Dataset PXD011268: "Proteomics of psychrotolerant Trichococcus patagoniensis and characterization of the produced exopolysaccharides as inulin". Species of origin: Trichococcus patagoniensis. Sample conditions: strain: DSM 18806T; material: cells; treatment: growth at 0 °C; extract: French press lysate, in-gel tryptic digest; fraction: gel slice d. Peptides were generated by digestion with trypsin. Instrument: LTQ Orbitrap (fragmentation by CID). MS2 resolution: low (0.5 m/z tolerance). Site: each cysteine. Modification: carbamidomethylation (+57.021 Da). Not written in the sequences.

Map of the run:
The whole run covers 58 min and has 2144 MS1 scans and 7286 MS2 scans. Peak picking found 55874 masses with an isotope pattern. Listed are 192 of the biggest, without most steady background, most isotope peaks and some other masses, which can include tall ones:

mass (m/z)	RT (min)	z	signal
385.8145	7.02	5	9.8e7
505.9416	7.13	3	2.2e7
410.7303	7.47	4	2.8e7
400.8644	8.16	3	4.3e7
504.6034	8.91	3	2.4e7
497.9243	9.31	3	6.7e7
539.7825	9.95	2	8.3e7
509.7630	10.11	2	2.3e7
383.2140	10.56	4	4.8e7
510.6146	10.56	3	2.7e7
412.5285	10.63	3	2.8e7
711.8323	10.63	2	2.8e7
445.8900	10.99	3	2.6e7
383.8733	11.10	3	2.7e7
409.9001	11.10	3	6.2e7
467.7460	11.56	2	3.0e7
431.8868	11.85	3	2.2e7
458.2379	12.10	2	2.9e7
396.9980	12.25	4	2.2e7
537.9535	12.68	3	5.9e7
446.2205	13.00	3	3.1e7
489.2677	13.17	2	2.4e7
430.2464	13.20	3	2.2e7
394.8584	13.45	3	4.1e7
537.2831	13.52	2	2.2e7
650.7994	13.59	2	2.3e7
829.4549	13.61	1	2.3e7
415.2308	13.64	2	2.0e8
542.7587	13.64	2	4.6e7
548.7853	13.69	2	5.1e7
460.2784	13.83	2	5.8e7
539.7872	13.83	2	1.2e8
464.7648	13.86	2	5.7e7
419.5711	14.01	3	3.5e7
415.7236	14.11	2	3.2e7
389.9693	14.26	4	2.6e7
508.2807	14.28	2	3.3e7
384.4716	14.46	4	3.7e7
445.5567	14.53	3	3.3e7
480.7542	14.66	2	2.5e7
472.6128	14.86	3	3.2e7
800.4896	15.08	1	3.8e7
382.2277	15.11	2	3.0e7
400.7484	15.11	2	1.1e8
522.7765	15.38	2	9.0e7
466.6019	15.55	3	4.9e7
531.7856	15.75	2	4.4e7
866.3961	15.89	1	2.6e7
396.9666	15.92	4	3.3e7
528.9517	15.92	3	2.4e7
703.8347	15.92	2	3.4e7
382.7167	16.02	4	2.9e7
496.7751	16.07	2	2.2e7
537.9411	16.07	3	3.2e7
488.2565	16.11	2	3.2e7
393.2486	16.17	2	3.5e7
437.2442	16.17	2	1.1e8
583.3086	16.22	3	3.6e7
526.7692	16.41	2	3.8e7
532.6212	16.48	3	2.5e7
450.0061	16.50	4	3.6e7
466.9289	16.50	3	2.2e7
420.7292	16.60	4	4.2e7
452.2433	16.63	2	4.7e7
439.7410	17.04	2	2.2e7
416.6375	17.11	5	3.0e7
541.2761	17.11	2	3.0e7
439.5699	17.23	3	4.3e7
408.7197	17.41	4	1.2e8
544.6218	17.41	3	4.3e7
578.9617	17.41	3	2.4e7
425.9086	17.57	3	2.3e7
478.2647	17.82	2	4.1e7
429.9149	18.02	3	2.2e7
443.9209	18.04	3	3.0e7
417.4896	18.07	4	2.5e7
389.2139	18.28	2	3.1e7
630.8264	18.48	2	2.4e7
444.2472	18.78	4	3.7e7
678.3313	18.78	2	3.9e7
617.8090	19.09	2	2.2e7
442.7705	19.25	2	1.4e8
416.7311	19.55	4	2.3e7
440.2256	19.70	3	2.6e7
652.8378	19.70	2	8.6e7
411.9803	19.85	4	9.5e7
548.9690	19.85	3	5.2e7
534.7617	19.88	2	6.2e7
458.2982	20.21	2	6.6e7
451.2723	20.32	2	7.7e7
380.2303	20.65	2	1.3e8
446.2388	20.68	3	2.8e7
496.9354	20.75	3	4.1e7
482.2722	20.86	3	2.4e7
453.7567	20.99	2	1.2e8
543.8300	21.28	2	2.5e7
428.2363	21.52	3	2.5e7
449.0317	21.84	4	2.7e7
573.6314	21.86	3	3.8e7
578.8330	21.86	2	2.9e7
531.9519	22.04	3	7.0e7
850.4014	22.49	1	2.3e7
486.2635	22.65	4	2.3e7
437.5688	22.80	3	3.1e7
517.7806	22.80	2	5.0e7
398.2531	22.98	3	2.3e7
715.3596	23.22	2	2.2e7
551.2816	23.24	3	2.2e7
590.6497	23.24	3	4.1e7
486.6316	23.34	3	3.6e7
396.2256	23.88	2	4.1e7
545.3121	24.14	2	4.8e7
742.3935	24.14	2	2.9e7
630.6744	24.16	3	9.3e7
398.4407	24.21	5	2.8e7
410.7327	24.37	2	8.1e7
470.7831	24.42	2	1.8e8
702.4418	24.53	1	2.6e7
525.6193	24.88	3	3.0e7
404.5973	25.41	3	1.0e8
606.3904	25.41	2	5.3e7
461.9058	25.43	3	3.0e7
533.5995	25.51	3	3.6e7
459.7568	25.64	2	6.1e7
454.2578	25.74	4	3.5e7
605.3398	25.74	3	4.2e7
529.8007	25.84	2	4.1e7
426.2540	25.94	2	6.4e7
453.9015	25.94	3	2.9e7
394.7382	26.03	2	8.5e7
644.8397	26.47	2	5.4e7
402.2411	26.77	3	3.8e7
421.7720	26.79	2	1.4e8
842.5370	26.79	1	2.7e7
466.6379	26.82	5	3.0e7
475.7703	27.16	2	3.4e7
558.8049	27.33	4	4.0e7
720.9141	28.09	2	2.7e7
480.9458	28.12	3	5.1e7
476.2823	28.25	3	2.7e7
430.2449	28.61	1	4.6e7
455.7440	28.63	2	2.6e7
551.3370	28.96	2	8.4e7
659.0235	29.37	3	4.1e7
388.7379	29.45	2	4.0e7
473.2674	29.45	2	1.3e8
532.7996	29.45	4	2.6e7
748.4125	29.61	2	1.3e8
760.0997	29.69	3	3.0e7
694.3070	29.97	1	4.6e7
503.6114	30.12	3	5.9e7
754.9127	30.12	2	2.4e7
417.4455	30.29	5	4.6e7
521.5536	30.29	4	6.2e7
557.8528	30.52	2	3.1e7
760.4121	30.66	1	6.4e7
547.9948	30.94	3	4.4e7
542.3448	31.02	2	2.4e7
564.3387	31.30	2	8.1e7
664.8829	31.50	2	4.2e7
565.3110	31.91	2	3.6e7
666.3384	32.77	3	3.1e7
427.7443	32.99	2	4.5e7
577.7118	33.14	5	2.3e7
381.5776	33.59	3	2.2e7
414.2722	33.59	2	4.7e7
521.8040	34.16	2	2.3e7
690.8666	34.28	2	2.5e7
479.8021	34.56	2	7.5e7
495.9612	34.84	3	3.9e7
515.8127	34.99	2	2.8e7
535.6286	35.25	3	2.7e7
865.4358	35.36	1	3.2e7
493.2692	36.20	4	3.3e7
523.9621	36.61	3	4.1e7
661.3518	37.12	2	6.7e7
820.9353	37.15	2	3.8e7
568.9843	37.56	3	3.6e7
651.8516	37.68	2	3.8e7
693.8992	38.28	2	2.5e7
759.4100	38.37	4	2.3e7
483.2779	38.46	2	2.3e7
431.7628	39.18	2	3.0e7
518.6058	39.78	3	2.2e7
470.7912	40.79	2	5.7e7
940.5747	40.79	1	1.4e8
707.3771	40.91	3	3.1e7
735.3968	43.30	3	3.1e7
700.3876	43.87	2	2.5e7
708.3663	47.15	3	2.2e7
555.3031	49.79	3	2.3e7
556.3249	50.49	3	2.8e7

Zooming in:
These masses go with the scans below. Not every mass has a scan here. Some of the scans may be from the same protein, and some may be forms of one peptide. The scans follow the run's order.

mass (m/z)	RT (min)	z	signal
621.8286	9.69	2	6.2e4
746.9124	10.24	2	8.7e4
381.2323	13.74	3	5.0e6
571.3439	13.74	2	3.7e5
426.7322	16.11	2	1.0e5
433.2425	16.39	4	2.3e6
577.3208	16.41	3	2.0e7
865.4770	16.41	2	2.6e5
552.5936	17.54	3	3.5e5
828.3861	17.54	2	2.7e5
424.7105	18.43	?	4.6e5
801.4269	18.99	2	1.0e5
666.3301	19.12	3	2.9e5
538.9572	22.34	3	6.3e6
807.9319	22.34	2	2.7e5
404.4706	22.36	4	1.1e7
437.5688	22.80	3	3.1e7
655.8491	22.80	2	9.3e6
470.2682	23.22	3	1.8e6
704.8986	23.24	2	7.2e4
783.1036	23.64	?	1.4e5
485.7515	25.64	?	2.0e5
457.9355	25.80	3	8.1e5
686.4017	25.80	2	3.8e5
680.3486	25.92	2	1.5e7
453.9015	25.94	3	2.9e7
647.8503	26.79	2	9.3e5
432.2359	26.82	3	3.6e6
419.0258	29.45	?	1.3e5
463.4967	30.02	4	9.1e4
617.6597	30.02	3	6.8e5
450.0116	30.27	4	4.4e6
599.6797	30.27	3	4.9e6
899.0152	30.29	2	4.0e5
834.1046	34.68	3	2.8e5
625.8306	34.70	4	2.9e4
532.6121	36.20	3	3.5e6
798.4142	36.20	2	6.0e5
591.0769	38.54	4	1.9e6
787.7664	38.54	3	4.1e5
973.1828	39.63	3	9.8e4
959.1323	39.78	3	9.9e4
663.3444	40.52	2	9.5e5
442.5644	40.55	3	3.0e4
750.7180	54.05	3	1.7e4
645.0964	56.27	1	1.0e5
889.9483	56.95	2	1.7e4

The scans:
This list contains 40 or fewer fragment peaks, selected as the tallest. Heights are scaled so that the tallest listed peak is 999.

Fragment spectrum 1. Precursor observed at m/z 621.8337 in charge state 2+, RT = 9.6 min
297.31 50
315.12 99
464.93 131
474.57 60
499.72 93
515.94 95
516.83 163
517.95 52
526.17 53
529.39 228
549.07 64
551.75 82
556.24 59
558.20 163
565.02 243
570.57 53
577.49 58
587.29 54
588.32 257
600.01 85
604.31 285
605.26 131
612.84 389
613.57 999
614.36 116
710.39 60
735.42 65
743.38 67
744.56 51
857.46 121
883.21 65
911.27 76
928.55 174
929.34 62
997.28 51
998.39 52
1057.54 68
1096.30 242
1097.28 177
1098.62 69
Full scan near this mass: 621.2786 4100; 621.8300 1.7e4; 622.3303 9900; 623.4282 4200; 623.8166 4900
Explained peaks: 743.38 y6; 857.46 y7 +N; 928.55 y8 +A; 464.93 y8(2+); 1057.54 y9 +E; 529.39 y9(2+); 565.02 y10(2+) +A; 315.12 b3 +NAE; 710.39 b7-NH3; 612.84 p-H2O(2+)
Possible peptides: {"NAEANNIRNVK": "secure"}

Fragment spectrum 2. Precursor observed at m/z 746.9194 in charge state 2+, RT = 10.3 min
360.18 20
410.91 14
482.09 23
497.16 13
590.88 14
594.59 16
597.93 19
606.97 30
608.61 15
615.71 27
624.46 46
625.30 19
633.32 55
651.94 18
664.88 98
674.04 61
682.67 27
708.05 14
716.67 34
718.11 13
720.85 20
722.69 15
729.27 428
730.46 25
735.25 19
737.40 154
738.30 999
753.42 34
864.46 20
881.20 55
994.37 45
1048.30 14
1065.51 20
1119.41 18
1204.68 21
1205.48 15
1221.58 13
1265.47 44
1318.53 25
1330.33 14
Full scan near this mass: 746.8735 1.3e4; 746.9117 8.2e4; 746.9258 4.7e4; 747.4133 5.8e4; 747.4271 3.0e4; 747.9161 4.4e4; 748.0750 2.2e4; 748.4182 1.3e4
Explained peaks: 360.18 y3 +NVK; 497.16 y4 +H; 753.42 y6 +KQ; 994.37 y8 +LQ; 1065.51 y9 +A; 1265.47 y11 +AE; 633.32 y11(2+); 682.67 y12(2+) +V; 482.09 b5-NH3; 664.88 b12-H2O(2+); 1318.53 a12; 738.30 p-H2O(2+)
Possible peptides: {"QVAEALQKQHNVK": "secure"}

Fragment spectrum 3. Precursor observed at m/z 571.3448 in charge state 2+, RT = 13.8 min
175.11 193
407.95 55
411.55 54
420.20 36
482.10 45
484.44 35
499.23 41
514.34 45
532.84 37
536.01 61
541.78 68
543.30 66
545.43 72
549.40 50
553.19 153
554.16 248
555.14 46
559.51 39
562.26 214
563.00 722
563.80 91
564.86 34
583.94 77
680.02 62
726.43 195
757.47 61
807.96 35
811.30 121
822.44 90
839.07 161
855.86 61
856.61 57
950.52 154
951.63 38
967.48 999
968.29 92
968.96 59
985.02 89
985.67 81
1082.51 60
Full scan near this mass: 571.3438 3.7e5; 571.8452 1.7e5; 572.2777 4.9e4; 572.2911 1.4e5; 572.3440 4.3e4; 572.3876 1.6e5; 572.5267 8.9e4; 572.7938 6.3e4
Explained peaks: 175.11 y1 +R; 757.47 y6; 985.67 y8 +EV; 499.23 b4; 726.43 b6 +LN; 967.48 b8 +IK; 482.10 b4-NH3; 822.44 b7-NH3; 950.52 b8-NH3; 562.26 p-H2O(2+); 951.63 b8-NH3+i; 968.29 b8+i
Possible peptides: {"REVNLNIKR": "secure"}

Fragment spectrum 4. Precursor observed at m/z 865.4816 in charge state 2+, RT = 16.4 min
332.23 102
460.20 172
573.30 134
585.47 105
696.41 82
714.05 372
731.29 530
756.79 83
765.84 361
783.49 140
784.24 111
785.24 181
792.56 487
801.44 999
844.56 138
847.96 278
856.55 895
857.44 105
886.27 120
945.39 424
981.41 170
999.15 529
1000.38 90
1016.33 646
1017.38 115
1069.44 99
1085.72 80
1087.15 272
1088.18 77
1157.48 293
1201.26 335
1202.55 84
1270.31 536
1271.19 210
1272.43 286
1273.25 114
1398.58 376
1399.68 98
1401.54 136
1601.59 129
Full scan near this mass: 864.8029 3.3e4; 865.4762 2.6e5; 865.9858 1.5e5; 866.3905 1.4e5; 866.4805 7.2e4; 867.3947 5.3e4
Explained peaks: 332.23 y3 +GQK; 460.20 y4 +K; 573.30 y5 +L; 731.29 y7 +SA; 844.56 y8 +I; 945.39 y9 +T; 1016.33 y10 +A; 1087.15 y11 +A; 1201.26 y12 +N; 1272.43 y13 +A; 1401.54 y14 +E; 765.84 y15(2+) +E; 1601.59 y16 +A; 801.44 y16(2+); 714.05 b7; 785.24 b8 +A; 886.27 b9 +T; 999.15 b10 +I; 1157.48 b12 +SA; 1270.31 b13 +L; 1398.58 b14 +K; 756.79 y15-H2O(2+); 981.41 b10-H2O; 792.56 b16(2+) or y16-H2O(2+); 1069.44 y11-H2O or b11-NH3; 856.55 p-H2O(2+); 1017.38 y10+i; 1088.18 y11+i; 1271.19 b13+i; 1273.25 y13+i; 1399.68 b14+i
Possible peptides: {"KAEEANAATISALKGQK": "secure"}

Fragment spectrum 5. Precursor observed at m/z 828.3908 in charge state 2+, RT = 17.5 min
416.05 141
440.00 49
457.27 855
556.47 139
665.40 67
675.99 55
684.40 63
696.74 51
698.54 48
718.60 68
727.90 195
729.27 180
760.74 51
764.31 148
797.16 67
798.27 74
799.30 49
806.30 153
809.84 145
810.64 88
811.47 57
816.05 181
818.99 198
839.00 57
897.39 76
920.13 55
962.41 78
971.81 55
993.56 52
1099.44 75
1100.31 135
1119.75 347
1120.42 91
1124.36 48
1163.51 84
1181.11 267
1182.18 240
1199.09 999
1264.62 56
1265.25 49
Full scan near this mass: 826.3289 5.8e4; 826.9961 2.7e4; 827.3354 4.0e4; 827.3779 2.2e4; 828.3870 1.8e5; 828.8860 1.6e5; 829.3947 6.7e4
Explained peaks: 457.27 y4; 556.47 y5 +V; 684.40 y6 +Q; 962.41 y8 +YD; 1264.62 y11 +SNT; 1100.31 b9
Possible peptides: {"VYESNTYDQVPQGR": "probable"}

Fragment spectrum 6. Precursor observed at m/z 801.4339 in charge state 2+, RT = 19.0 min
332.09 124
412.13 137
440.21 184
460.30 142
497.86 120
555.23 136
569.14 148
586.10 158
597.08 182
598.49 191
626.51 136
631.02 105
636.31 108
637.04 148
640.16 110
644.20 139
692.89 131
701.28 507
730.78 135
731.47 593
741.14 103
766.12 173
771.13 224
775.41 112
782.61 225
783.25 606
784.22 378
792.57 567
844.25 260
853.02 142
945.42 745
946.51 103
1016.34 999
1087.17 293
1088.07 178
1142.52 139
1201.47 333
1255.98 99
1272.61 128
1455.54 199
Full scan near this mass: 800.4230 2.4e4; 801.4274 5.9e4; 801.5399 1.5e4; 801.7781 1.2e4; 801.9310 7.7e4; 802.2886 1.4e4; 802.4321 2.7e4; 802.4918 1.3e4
Relative to scan 4, this peptide measures about 128.10 Da lighter. The peaks in common include scan 4's y4, y7, y8, y9, y10, y12, y13 and y15(2+). Shifted by that mass: scan 4's b7 to 586.10 (b6 here), b13 to 1142.52 (b12 here).
Explained peaks: 332.09 y3 +GQK; 460.30 y4 +K; 644.20 y6 +AL; 731.47 y7 +S; 844.25 y8 +I; 945.42 y9 +T; 1016.34 y10 +A; 1201.47 y12 +NA; 1272.61 y13 +A; 637.04 y13(2+); 701.28 y14(2+) +E; 766.12 y15(2+) +E; 586.10 b6; 1142.52 b12; 1455.54 b15 +KGQ; 555.23 y5-H2O; 497.86 b5-NH3; 569.14 b6-NH3; 640.16 b7-NH3; 741.14 b8-NH3; 792.57 p-H2O(2+); 946.51 y9+i
Possible peptides: {"AEEANAATISALKGQK": "secure"}

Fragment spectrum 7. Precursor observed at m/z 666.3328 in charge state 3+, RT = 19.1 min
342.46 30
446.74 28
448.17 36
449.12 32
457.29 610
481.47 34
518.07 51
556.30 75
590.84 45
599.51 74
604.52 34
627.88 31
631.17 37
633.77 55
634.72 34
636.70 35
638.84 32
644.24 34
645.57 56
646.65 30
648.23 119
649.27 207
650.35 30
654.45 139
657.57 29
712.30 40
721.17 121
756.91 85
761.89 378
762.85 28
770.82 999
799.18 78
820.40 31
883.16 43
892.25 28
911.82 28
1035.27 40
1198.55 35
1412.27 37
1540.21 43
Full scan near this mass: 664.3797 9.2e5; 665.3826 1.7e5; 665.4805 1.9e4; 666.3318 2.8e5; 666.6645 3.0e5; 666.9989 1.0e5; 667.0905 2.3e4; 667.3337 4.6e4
Explained peaks: 457.29 y4; 556.30 y5 +V; 604.52 b5; 820.40 b7 +ES; 1198.55 b10 +NTY; 657.57 b11(2+) +D; 721.17 b12(2+) +Q; 770.82 b13(2+) +V; 911.82 b16(2+) +PQG; 590.84 b10-H2O(2+); 648.23 b11-H2O(2+); 649.27 b11-NH3(2+); 712.30 b12-H2O(2+); 761.89 b13-H2O(2+)
Possible peptides: {"NVKVYESNTYDQVPQGR": "secure"}

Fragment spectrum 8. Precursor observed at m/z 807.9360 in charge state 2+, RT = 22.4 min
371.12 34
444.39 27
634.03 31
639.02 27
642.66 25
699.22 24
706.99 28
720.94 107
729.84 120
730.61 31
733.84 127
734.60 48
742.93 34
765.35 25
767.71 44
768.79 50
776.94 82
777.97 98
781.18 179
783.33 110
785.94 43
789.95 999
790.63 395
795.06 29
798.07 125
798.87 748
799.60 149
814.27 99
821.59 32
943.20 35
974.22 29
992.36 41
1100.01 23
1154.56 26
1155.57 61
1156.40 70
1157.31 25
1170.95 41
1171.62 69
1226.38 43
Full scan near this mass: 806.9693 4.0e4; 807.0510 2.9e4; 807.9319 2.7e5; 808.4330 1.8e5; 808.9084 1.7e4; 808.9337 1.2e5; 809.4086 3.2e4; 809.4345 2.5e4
Explained peaks: 444.39 y3 +RIR; 371.12 b3 +VRD; 699.22 b6 +LTN; 814.27 b7 +D; 943.20 b8 +E; 1171.62 b10 +LD; 720.94 b12(2+) +RI; 783.33 y6-H2O; 1154.56 b10-NH3; 798.87 p-H2O(2+)
Possible peptides: {"VRDLTNDELDRIR": "secure"}

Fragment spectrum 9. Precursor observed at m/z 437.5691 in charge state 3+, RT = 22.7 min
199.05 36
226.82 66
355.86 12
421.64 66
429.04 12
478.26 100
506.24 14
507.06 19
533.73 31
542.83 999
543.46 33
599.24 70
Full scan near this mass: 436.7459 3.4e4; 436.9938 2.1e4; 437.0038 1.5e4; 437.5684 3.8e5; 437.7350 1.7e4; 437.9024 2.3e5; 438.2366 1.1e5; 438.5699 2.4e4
Explained peaks: 421.64 y7(2+); 478.26 y8(2+) +I; 542.83 y9(2+) +E; 599.24 y10(2+) +I; 533.73 y9-H2O(2+); 199.05 a2
Possible peptides: {"LIEIGSYRGM[Oxidation]R": "probable"}

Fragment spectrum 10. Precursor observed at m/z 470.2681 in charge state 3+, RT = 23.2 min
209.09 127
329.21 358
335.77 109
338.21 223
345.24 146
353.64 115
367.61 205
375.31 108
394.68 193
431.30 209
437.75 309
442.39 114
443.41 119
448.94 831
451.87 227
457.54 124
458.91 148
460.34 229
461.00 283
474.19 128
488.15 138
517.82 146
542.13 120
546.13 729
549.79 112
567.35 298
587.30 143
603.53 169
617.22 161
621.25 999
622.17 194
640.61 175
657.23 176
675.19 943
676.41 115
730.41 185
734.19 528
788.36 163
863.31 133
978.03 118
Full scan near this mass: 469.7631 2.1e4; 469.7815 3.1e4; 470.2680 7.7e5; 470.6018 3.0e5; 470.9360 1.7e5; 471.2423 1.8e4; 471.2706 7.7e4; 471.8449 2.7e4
Explained peaks: 431.30 y4; 546.13 y5 +D; 675.19 y6 +E; 338.21 y6(2+); 788.36 y7 +L; 394.68 y7(2+); 517.82 y9(2+) +VF; 567.35 y10(2+) +V; 474.19 b4; 621.25 b5 +F; 734.19 b6 +L; 367.61 b6(2+); 863.31 b7 +E; 603.53 b10(2+) +DVK; 329.21 y6-H2O(2+); 622.17 b5+i
Possible peptides: {"M[Oxidation]KVVFLEDVKGK": "secure"}

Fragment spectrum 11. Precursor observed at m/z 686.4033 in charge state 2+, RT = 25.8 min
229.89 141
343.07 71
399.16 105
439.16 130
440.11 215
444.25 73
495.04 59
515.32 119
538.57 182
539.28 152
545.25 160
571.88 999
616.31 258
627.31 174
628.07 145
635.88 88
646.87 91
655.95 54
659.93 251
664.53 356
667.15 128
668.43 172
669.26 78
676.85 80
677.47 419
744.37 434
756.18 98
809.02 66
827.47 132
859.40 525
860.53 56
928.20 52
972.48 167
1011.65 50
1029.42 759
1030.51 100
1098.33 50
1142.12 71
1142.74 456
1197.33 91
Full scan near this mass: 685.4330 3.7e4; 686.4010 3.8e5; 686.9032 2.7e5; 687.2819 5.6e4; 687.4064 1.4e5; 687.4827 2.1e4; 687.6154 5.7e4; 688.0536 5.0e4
Explained peaks: 444.25 y4; 545.25 y5 +T; 616.31 y6 +A; 744.37 y7 +K; 859.40 y8 +D; 972.48 y9 +L; 1029.42 y10 +G; 515.32 y10(2+); 1142.74 y11 +L; 571.88 y11(2+); 635.88 y12(2+) +Q; 229.89 b2 +TQ; 343.07 b3 +L; 756.18 b7; 827.47 b8 +A; 928.20 b9 +T; 1098.33 b11 +GL; 1011.65 y10-H2O; 495.04 b5-H2O; 677.47 p-H2O(2+); 860.53 y8+i; 1030.51 y10+i
Possible peptides: {"TQLGLDKATGLVR": "secure"}

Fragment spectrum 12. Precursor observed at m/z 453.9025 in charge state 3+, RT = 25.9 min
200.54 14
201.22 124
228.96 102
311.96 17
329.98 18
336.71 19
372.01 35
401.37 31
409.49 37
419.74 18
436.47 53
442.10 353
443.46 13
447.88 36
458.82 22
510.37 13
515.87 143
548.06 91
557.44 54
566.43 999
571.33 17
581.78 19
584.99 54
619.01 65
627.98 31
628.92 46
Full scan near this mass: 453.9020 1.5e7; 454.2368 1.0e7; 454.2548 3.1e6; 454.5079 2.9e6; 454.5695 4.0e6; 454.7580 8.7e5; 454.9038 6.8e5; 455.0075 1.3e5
Explained peaks: 515.87 y8(2+); 566.43 y9(2+) +T; 228.96 b2 +DL; 557.44 y9-H2O(2+); 201.22 a2
Possible peptides: {"DLTNDELDRIR": "secure"}

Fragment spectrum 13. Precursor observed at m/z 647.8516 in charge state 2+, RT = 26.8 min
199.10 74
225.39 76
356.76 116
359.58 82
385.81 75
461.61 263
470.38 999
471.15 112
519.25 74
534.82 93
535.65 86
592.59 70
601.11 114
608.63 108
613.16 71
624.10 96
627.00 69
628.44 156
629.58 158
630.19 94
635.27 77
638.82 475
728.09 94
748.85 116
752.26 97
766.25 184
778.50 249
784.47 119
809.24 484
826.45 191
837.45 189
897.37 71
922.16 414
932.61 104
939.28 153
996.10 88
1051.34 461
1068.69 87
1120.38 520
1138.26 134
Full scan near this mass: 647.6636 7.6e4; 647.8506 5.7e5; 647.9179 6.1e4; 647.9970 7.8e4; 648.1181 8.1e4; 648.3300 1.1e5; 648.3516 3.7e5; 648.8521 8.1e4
Explained peaks: 519.25 y4; 826.45 y7 +GSY; 939.28 y8 +I; 470.38 y8(2+); 1068.69 y9 +E; 534.82 y9(2+); 613.16 b6; 932.61 b8 +YR; 1120.38 b10 +GM; 752.26 y6-NH3; 809.24 y7-NH3; 1051.34 y9-NH3; 199.10 a2; 638.82 p-H2O(2+)
Possible peptides: {"LIEIGSYRGMR": "secure"}

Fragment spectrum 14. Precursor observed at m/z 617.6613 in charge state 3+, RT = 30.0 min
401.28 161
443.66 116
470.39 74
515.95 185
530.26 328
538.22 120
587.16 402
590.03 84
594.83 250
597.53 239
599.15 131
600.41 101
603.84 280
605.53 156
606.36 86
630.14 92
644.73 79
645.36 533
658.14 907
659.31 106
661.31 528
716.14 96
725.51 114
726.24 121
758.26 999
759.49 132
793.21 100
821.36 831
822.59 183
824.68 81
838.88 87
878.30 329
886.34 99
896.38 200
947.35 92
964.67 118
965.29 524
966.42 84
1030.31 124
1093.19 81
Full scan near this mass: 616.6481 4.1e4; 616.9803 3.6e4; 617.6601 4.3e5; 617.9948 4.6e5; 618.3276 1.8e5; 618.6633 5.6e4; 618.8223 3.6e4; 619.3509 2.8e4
Explained peaks: 401.28 y3 +LIR; 530.26 y4 +E; 645.36 y5 +D; 758.26 y6 +I; 886.34 y7 +K; 443.66 y7(2+); 1030.31 y9 +GS; 515.95 y9(2+); 597.53 y10(2+) +Y; 587.16 b5; 658.14 b6 +A; 821.36 b7 +Y; 878.30 b8 +G; 965.29 b9 +S; 603.84 b11(2+) +KI; 661.31 b12(2+) +D; 947.35 b9-H2O; 538.22 b10-H2O(2+); 594.83 b11-H2O(2+); 726.24 b13(2+) or y13(2+); 838.88 b15(2+) or y15-H2O(2+); 659.31 b6+i; 966.42 b9+i
Possible peptides: {"RDESVAYGSKIDELIR": "secure"}

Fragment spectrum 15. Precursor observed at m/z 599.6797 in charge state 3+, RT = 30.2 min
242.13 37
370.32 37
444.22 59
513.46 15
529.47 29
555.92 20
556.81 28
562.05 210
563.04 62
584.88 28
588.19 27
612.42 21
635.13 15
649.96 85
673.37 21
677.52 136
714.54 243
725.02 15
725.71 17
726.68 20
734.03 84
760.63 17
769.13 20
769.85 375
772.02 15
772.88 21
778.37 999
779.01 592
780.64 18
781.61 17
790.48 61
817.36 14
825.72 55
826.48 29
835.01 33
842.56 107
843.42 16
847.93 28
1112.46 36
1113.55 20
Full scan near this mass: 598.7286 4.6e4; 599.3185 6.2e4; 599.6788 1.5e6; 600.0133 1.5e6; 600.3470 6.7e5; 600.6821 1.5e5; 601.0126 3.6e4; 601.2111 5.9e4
Explained peaks: 444.22 y4; 673.37 y6 +ND; 529.47 y9(2+) +REV; 649.96 y11(2+) +IQ; 714.54 y12(2+) +E; 778.37 y13(2+) +Q; 842.56 y14(2+) +K; 562.05 y14(3+); 242.13 b2 +IK; 370.32 b3 +Q; 612.42 b5 +EI; 677.52 b11(2+); 734.03 b12(2+) +I; 790.48 b13(2+) +L; 769.85 y13-H2O(2+) or y13-NH3(2+)
Possible peptides: {"IKQEIQREVNDILAK": "secure"}

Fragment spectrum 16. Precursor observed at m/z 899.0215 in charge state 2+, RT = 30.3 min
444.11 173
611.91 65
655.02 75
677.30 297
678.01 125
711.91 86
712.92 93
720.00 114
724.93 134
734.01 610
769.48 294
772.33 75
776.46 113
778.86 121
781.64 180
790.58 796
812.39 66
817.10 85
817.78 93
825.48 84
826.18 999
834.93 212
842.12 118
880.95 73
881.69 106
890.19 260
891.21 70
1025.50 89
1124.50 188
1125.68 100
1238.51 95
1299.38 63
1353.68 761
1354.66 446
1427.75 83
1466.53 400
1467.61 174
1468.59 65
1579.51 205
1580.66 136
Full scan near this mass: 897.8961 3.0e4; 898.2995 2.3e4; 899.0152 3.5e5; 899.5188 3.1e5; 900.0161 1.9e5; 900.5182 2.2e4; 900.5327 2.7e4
Same neutral mass as scan 15, at another charge and at about the same time. Shared peaks include scan 15's b11(2+), b12(2+), b13(2+) and y4.
Explained peaks: 444.11 y4; 772.33 y7 +VND; 1427.75 y12; 1025.50 b8; 1124.50 b9 +V; 1238.51 b10 +N; 1353.68 b11 +D; 677.30 b11(2+); 1466.53 b12 +I; 734.01 b12(2+); 1579.51 b13 +L; 790.58 b13(2+); 826.18 b14(2+) +A; 655.02 y6-H2O; 769.48 y13-H2O(2+); 890.19 p-H2O(2+); 1125.68 b9+i; 1354.66 b11+i; 1467.61 b12+i; 1580.66 b13+i
Possible peptides: {"IKQEIQREVNDILAK": "secure"}

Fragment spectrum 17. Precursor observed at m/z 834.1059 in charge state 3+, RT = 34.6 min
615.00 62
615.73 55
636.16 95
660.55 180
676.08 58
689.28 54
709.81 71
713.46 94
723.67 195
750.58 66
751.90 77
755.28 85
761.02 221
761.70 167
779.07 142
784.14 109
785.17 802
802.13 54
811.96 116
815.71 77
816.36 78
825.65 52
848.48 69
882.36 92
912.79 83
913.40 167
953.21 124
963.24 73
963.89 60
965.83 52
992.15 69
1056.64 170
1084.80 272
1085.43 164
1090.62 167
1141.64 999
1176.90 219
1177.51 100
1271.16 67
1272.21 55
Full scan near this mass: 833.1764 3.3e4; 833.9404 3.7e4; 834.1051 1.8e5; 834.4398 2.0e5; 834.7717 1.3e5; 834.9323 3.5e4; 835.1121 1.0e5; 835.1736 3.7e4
Explained peaks: 636.16 y13(2+); 713.46 b14(2+); 848.48 b17(2+) +KAA; 913.40 b18(2+) +E; 992.15 b20(2+) +TG; 1056.64 b21(2+) +E; 1085.43 b22(2+) +G; 1141.64 b23(2+) +L; 761.70 b23(3+); 1177.51 b24(2+) +A; 785.17 b24(3+)
Possible peptides: {"GGKLGPYTLDQVPVKAAETGEGLAE": "probable"}

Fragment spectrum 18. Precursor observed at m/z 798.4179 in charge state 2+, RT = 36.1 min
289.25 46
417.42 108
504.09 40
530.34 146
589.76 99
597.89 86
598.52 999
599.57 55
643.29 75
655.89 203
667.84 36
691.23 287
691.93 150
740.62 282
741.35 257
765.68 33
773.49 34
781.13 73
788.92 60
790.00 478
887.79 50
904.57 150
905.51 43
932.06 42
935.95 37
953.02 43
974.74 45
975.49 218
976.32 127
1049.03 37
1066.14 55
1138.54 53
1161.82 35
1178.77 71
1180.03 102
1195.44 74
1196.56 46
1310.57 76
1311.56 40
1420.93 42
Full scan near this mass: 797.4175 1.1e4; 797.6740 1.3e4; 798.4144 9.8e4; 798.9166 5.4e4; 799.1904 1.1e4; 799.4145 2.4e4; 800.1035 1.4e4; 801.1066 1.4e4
Explained peaks: 289.25 y2 +NR; 417.42 y3 +K; 530.34 y4 +I; 643.29 y5 +L; 904.57 y7 +NF; 975.49 y8 +A; 1138.54 y9 +Y; 1195.44 y10 +G; 598.52 y10(2+); 1310.57 y11 +D; 655.89 y11(2+); 691.23 y12(2+) +A; 740.62 y13(2+) +V; 773.49 y6-NH3; 905.51 y7+i; 976.32 y8+i; 1196.56 y10+i; 1311.56 y11+i
Possible peptides: {"DVADGYANFLIKNR": "secure"}

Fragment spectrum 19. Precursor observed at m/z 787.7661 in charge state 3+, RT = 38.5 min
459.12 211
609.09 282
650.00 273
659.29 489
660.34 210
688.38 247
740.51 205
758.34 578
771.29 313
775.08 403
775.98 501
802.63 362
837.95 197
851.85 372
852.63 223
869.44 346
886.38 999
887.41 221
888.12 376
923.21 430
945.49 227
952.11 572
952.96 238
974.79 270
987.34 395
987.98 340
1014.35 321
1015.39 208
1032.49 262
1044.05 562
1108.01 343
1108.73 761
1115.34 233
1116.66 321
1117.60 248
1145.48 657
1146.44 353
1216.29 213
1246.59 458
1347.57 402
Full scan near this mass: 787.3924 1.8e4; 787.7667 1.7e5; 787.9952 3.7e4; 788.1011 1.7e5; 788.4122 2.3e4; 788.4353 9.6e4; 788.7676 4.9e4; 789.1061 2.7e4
Explained peaks: 459.12 y4; 659.29 y6 +AE; 758.34 y7 +V; 886.38 y8 +Q; 609.09 y11(2+) +TTK; 650.00 y18(3+); 688.38 y19(3+) +D; 1032.49 b10; 1145.48 b11 +I; 1246.59 b12 +T; 1347.57 b13 +T; 802.63 b15(2+) +KQ; 851.85 b16(2+) +V; 952.11 b18(2+) +AE; 987.34 b19(2+) +A; 1044.05 b20(2+) +L; 1108.01 b21(2+) +Q; 945.49 y17(2+) or b9; 1014.35 y9 or b10-H2O; 660.34 y6+i; 1146.44 b11+i
Possible peptides: {"IGEDGRLFGSITTKQVAEALQK": "secure"}

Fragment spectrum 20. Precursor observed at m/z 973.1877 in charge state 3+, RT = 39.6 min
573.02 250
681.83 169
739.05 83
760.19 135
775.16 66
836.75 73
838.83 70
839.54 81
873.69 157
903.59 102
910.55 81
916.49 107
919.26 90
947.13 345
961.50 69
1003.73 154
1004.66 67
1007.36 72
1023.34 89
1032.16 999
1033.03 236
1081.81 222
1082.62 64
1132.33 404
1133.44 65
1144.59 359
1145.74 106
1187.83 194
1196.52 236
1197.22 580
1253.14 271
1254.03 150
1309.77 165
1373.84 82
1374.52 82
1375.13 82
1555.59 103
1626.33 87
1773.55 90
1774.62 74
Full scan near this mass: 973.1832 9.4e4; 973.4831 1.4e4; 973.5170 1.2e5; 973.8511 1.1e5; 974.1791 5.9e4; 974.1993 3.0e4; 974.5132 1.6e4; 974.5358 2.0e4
Explained peaks: 760.19 y7; 1144.59 y11; 573.02 y11(2+); 681.83 y13(2+) +AF; 739.05 y14(2+) +D; 775.16 y15(2+) +A; 838.83 y16(2+) +K; 903.59 y17(2+) +E; 947.13 y18(2+) +S; 1003.73 y19(2+) +L; 1032.16 y20(2+) +G; 1081.81 y21(2+) +V; 1132.33 y22(2+) +T; 1196.52 y23(2+) +E; 1253.14 y24(2+) +L; 1309.77 y25(2+) +L; 1374.52 y26(2+) +E; 916.49 y26(3+); 1555.59 b15; 1773.55 b17 +AF; 1007.36 b10-H2O; 1145.74 y11+i; 1774.62 b17+i
Possible peptides: {"AVELLETVGLSEKADAFPSSLSGGQKQR": "secure"}

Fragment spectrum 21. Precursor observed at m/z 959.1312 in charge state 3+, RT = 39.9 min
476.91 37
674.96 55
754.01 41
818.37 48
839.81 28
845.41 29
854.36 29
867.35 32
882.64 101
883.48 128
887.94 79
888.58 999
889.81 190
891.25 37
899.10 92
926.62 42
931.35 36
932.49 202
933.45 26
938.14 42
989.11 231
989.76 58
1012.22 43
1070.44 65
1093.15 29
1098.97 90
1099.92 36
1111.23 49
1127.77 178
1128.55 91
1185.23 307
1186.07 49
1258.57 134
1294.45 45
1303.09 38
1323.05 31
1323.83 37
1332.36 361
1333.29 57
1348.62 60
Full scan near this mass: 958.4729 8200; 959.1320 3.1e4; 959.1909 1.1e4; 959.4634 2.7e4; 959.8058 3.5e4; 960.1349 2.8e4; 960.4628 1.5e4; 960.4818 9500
Explained peaks: 1348.62 y12; 818.37 y15(2+) +EGT; 882.64 y16(2+) +E; 932.49 y17(2+) +V; 989.11 y18(2+) +I; 1070.44 y19(2+) +Y; 1098.97 y20(2+) +G; 1127.77 y21(2+) +G; 1185.23 y22(2+) +D; 1258.57 y23(2+) +M[Oxidation]; 1332.36 y24(2+) +F; 888.58 y24(3+); 899.10 b8; 1012.22 b9 +I; 1111.23 b10 +V; 1323.05 y24-H2O(2+)
Possible peptides: {"VIFM[Oxidation]DGGYIVEEGTPAEVFGNPQHPR": "secure"}

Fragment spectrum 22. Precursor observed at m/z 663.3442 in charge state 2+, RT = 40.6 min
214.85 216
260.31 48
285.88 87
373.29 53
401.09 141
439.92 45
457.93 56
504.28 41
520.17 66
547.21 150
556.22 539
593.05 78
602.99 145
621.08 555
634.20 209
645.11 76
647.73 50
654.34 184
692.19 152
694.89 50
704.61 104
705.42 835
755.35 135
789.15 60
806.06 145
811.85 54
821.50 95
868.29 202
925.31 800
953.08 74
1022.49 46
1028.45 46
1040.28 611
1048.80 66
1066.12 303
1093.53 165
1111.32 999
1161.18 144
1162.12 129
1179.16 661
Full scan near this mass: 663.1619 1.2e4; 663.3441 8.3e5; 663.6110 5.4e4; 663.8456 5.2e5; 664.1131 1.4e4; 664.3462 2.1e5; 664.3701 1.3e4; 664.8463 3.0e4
Compared with scan 18, the neutral mass is about 270.15 Da lighter. Shifted by that mass: scan 18's y7 to 634.20 (y5 here), y8 to 705.42 (y6 here), y9 to 868.29 (y7 here), y10 to 925.31 (y8 here), y11 to 1040.28 (y9 here).
Explained peaks: 520.17 y4; 634.20 y5 +N; 705.42 y6 +A; 868.29 y7 +Y; 925.31 y8 +G; 1040.28 y9 +D; 1111.32 y10 +A; 556.22 y10(2+); 214.85 b2 +DV; 285.88 b3 +A; 401.09 b4 +D; 457.93 b5 +G; 621.08 b6 +Y; 692.19 b7 +A; 806.06 b8 +N; 953.08 b9 +F; 1066.12 b10 +L; 1179.16 b11 +I; 547.21 y10-H2O(2+); 439.92 b5-H2O; 602.99 b6-H2O; 789.15 b8-NH3; 593.05 a6; 654.34 p-H2O(2+)
Possible peptides: {"DVADGYANFLIK": "secure"}

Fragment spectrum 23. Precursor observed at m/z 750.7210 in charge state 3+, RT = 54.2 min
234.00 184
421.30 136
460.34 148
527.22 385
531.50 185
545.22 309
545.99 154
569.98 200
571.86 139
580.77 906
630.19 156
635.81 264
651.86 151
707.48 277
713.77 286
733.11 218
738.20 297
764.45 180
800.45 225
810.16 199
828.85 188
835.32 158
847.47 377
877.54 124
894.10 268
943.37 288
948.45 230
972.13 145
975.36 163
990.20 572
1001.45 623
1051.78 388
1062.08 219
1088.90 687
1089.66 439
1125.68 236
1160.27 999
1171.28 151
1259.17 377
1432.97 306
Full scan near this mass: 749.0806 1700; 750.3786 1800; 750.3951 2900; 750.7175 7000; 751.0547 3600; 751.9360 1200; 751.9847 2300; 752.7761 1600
Explained peaks: 835.32 y7; 948.45 y8 +L; 1160.27 y10 +PD; 580.77 y10(2+); 630.19 y11(2+) +V; 733.11 b6; 460.34 b8(2+) +EG; 990.20 b9 +A; 545.22 b10(2+) +V; 707.48 b13(2+) +PDL; 764.45 b14(2+) +L; 894.10 b16(2+) +ME; 1001.45 b18(2+) +LT; 1051.78 b19(2+) +T; 571.86 y10-H2O(2+); 972.13 b9-H2O
Possible peptides: {"VNEKDFEGAVPDLLMELTTK as its M+1 isotope": "secure"}

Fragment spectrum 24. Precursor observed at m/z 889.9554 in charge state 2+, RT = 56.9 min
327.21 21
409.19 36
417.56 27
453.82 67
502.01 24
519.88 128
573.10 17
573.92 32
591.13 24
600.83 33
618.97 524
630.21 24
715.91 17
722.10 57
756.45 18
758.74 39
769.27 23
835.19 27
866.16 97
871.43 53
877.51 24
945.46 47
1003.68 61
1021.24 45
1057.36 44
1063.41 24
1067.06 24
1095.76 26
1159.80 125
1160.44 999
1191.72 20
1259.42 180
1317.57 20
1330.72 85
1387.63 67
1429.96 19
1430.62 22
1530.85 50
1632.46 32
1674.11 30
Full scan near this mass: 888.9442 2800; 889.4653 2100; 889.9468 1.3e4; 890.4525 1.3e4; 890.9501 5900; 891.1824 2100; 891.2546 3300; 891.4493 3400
Explained peaks: 591.13 y5; 722.10 y6 +M; 835.19 y7 +L; 1063.41 y9 +DL; 1160.44 y10 +P; 1259.42 y11 +V; 630.21 y11(2+); 1330.72 y12 +A; 1387.63 y13 +G; 758.74 y14(2+) +E; 519.88 b5; 618.97 b6 +V; 1057.36 b10; 1317.57 b12 +ME; 1430.62 b13 +L; 1632.46 b15 +TT; 573.10 y5-H2O; 573.92 y5-NH3; 502.01 b5-H2O; 600.83 b6-H2O
Possible peptides: {"DFEGAVPDLLMELTTK": "secure"}

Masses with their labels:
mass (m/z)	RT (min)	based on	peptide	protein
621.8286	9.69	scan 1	NAEANNIRNVK	16S rRNA m(2)G 1207 methyltransferase (A0A2T5IJC3)
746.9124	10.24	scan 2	QVAEALQKQHNVK	rplI
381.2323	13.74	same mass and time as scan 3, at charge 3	REVNLNIKR	rpsM
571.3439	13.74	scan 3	REVNLNIKR	rpsM
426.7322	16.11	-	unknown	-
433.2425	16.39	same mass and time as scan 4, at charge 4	KAEEANAATISALKGQK	rplI
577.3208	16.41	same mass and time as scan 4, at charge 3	KAEEANAATISALKGQK	rplI
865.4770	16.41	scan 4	KAEEANAATISALKGQK	rplI
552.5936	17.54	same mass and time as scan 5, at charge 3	VYESNTYDQVPQGR	16S rRNA m(2)G 1207 methyltransferase (A0A2T5IJC3)
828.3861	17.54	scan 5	VYESNTYDQVPQGR	16S rRNA m(2)G 1207 methyltransferase (A0A2T5IJC3)
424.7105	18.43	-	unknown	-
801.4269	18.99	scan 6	AEEANAATISALKGQK	rplI
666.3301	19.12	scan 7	NVKVYESNTYDQVPQGR	16S rRNA m(2)G 1207 methyltransferase (A0A2T5IJC3)
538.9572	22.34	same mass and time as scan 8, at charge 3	VRDLTNDELDRIR	rpsM
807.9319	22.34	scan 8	VRDLTNDELDRIR	rpsM
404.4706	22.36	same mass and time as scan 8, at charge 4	VRDLTNDELDRIR	rpsM
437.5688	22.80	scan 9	LIEIGSYRGM[Oxidation]R	rpsM
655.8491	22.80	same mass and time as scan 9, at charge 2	LIEIGSYRGM[Oxidation]R	rpsM
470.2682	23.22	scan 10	M[Oxidation]KVVFLEDVKGK	rplI
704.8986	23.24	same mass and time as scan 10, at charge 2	M[Oxidation]KVVFLEDVKGK	rplI
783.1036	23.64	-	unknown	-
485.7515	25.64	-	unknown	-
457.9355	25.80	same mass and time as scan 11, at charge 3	TQLGLDKATGLVR	rbfA
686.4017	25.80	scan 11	TQLGLDKATGLVR	rbfA
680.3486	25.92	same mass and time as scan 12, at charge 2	DLTNDELDRIR	rpsM
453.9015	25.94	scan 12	DLTNDELDRIR	rpsM
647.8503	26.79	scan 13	LIEIGSYRGMR	rpsM
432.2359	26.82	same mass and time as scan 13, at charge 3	LIEIGSYRGMR	rpsM
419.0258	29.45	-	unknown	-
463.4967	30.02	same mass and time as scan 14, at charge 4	RDESVAYGSKIDELIR	rbfA
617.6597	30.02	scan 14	RDESVAYGSKIDELIR	rbfA
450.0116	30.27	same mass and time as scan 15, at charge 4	IKQEIQREVNDILAK	rbfA
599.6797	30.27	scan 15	IKQEIQREVNDILAK	rbfA
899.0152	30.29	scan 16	IKQEIQREVNDILAK	rbfA
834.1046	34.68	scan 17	GGKLGPYTLDQVPVKAAETGEGLAE	Ribosome biogenesis GTPase A (A0A2T5IKU9)
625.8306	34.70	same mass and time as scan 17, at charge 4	GGKLGPYTLDQVPVKAAETGEGLAE	Ribosome biogenesis GTPase A (A0A2T5IKU9)
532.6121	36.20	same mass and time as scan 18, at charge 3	DVADGYANFLIKNR	rplI
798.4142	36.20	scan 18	DVADGYANFLIKNR	rplI
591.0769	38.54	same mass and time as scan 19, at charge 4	IGEDGRLFGSITTKQVAEALQK	rplI
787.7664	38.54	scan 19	IGEDGRLFGSITTKQVAEALQK	rplI
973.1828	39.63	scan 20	AVELLETVGLSEKADAFPSSLSGGQKQR	Amino acid ABC transporter ATP-binding protein (PAAT family) (A0A2T5IBQ3)
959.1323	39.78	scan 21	VIFM[Oxidation]DGGYIVEEGTPAEVFGNPQHPR	Amino acid ABC transporter ATP-binding protein (PAAT family) (A0A2T5IBQ3)
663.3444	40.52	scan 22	DVADGYANFLIK	rplI
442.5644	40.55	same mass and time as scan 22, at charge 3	DVADGYANFLIK	rplI
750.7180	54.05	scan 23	VNEKDFEGAVPDLLMELTTK as its M+1 isotope	Ribosome biogenesis GTPase A (A0A2T5IKU9)
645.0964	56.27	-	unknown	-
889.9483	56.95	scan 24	DFEGAVPDLLMELTTK	Ribosome biogenesis GTPase A (A0A2T5IKU9)

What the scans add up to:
- Scans 1, 5 and 7: 3 peptides of 16S rRNA m(2)G 1207 methyltransferase (C8U37_1114, A0A2T5IJC3). These scans cover residues 102-126 of its 202 residues.
- Scans 2, 4, 6, 10, 18, 19 and 22: 7 peptides of Large ribosomal subunit protein bL9 (rplI, A0A2T5III4). These scans cover residues 1-12, 20-50 and 84-110 of its 149 residues.
- Scans 3, 8, 9, 12 and 13: 4 peptides of Small ribosomal subunit protein uS13 (rpsM, A0A2T5IP93). These scans cover residues 45-57 and 71-90 of its 121 residues.
- Scans 11, 14, 15 and 16: 3 peptides of Ribosome-binding factor A (rbfA, A0A2T5IK95). These scans cover residues 9-23, 64-76 and 95-110 of its 118 residues.
- Scans 17, 23 and 24: 3 peptides of Ribosome biogenesis GTPase A (C8U37_10814, A0A2T5IKU9). These scans cover residues 229-248 and 268-292 of its 292 residues.
- Scans 20 and 21: 2 peptides of Amino acid ABC transporter ATP-binding protein (PAAT family) (C8U37_12314, A0A2T5IBQ3). These scans cover residues 121-148 and 210-235 of its 244 residues.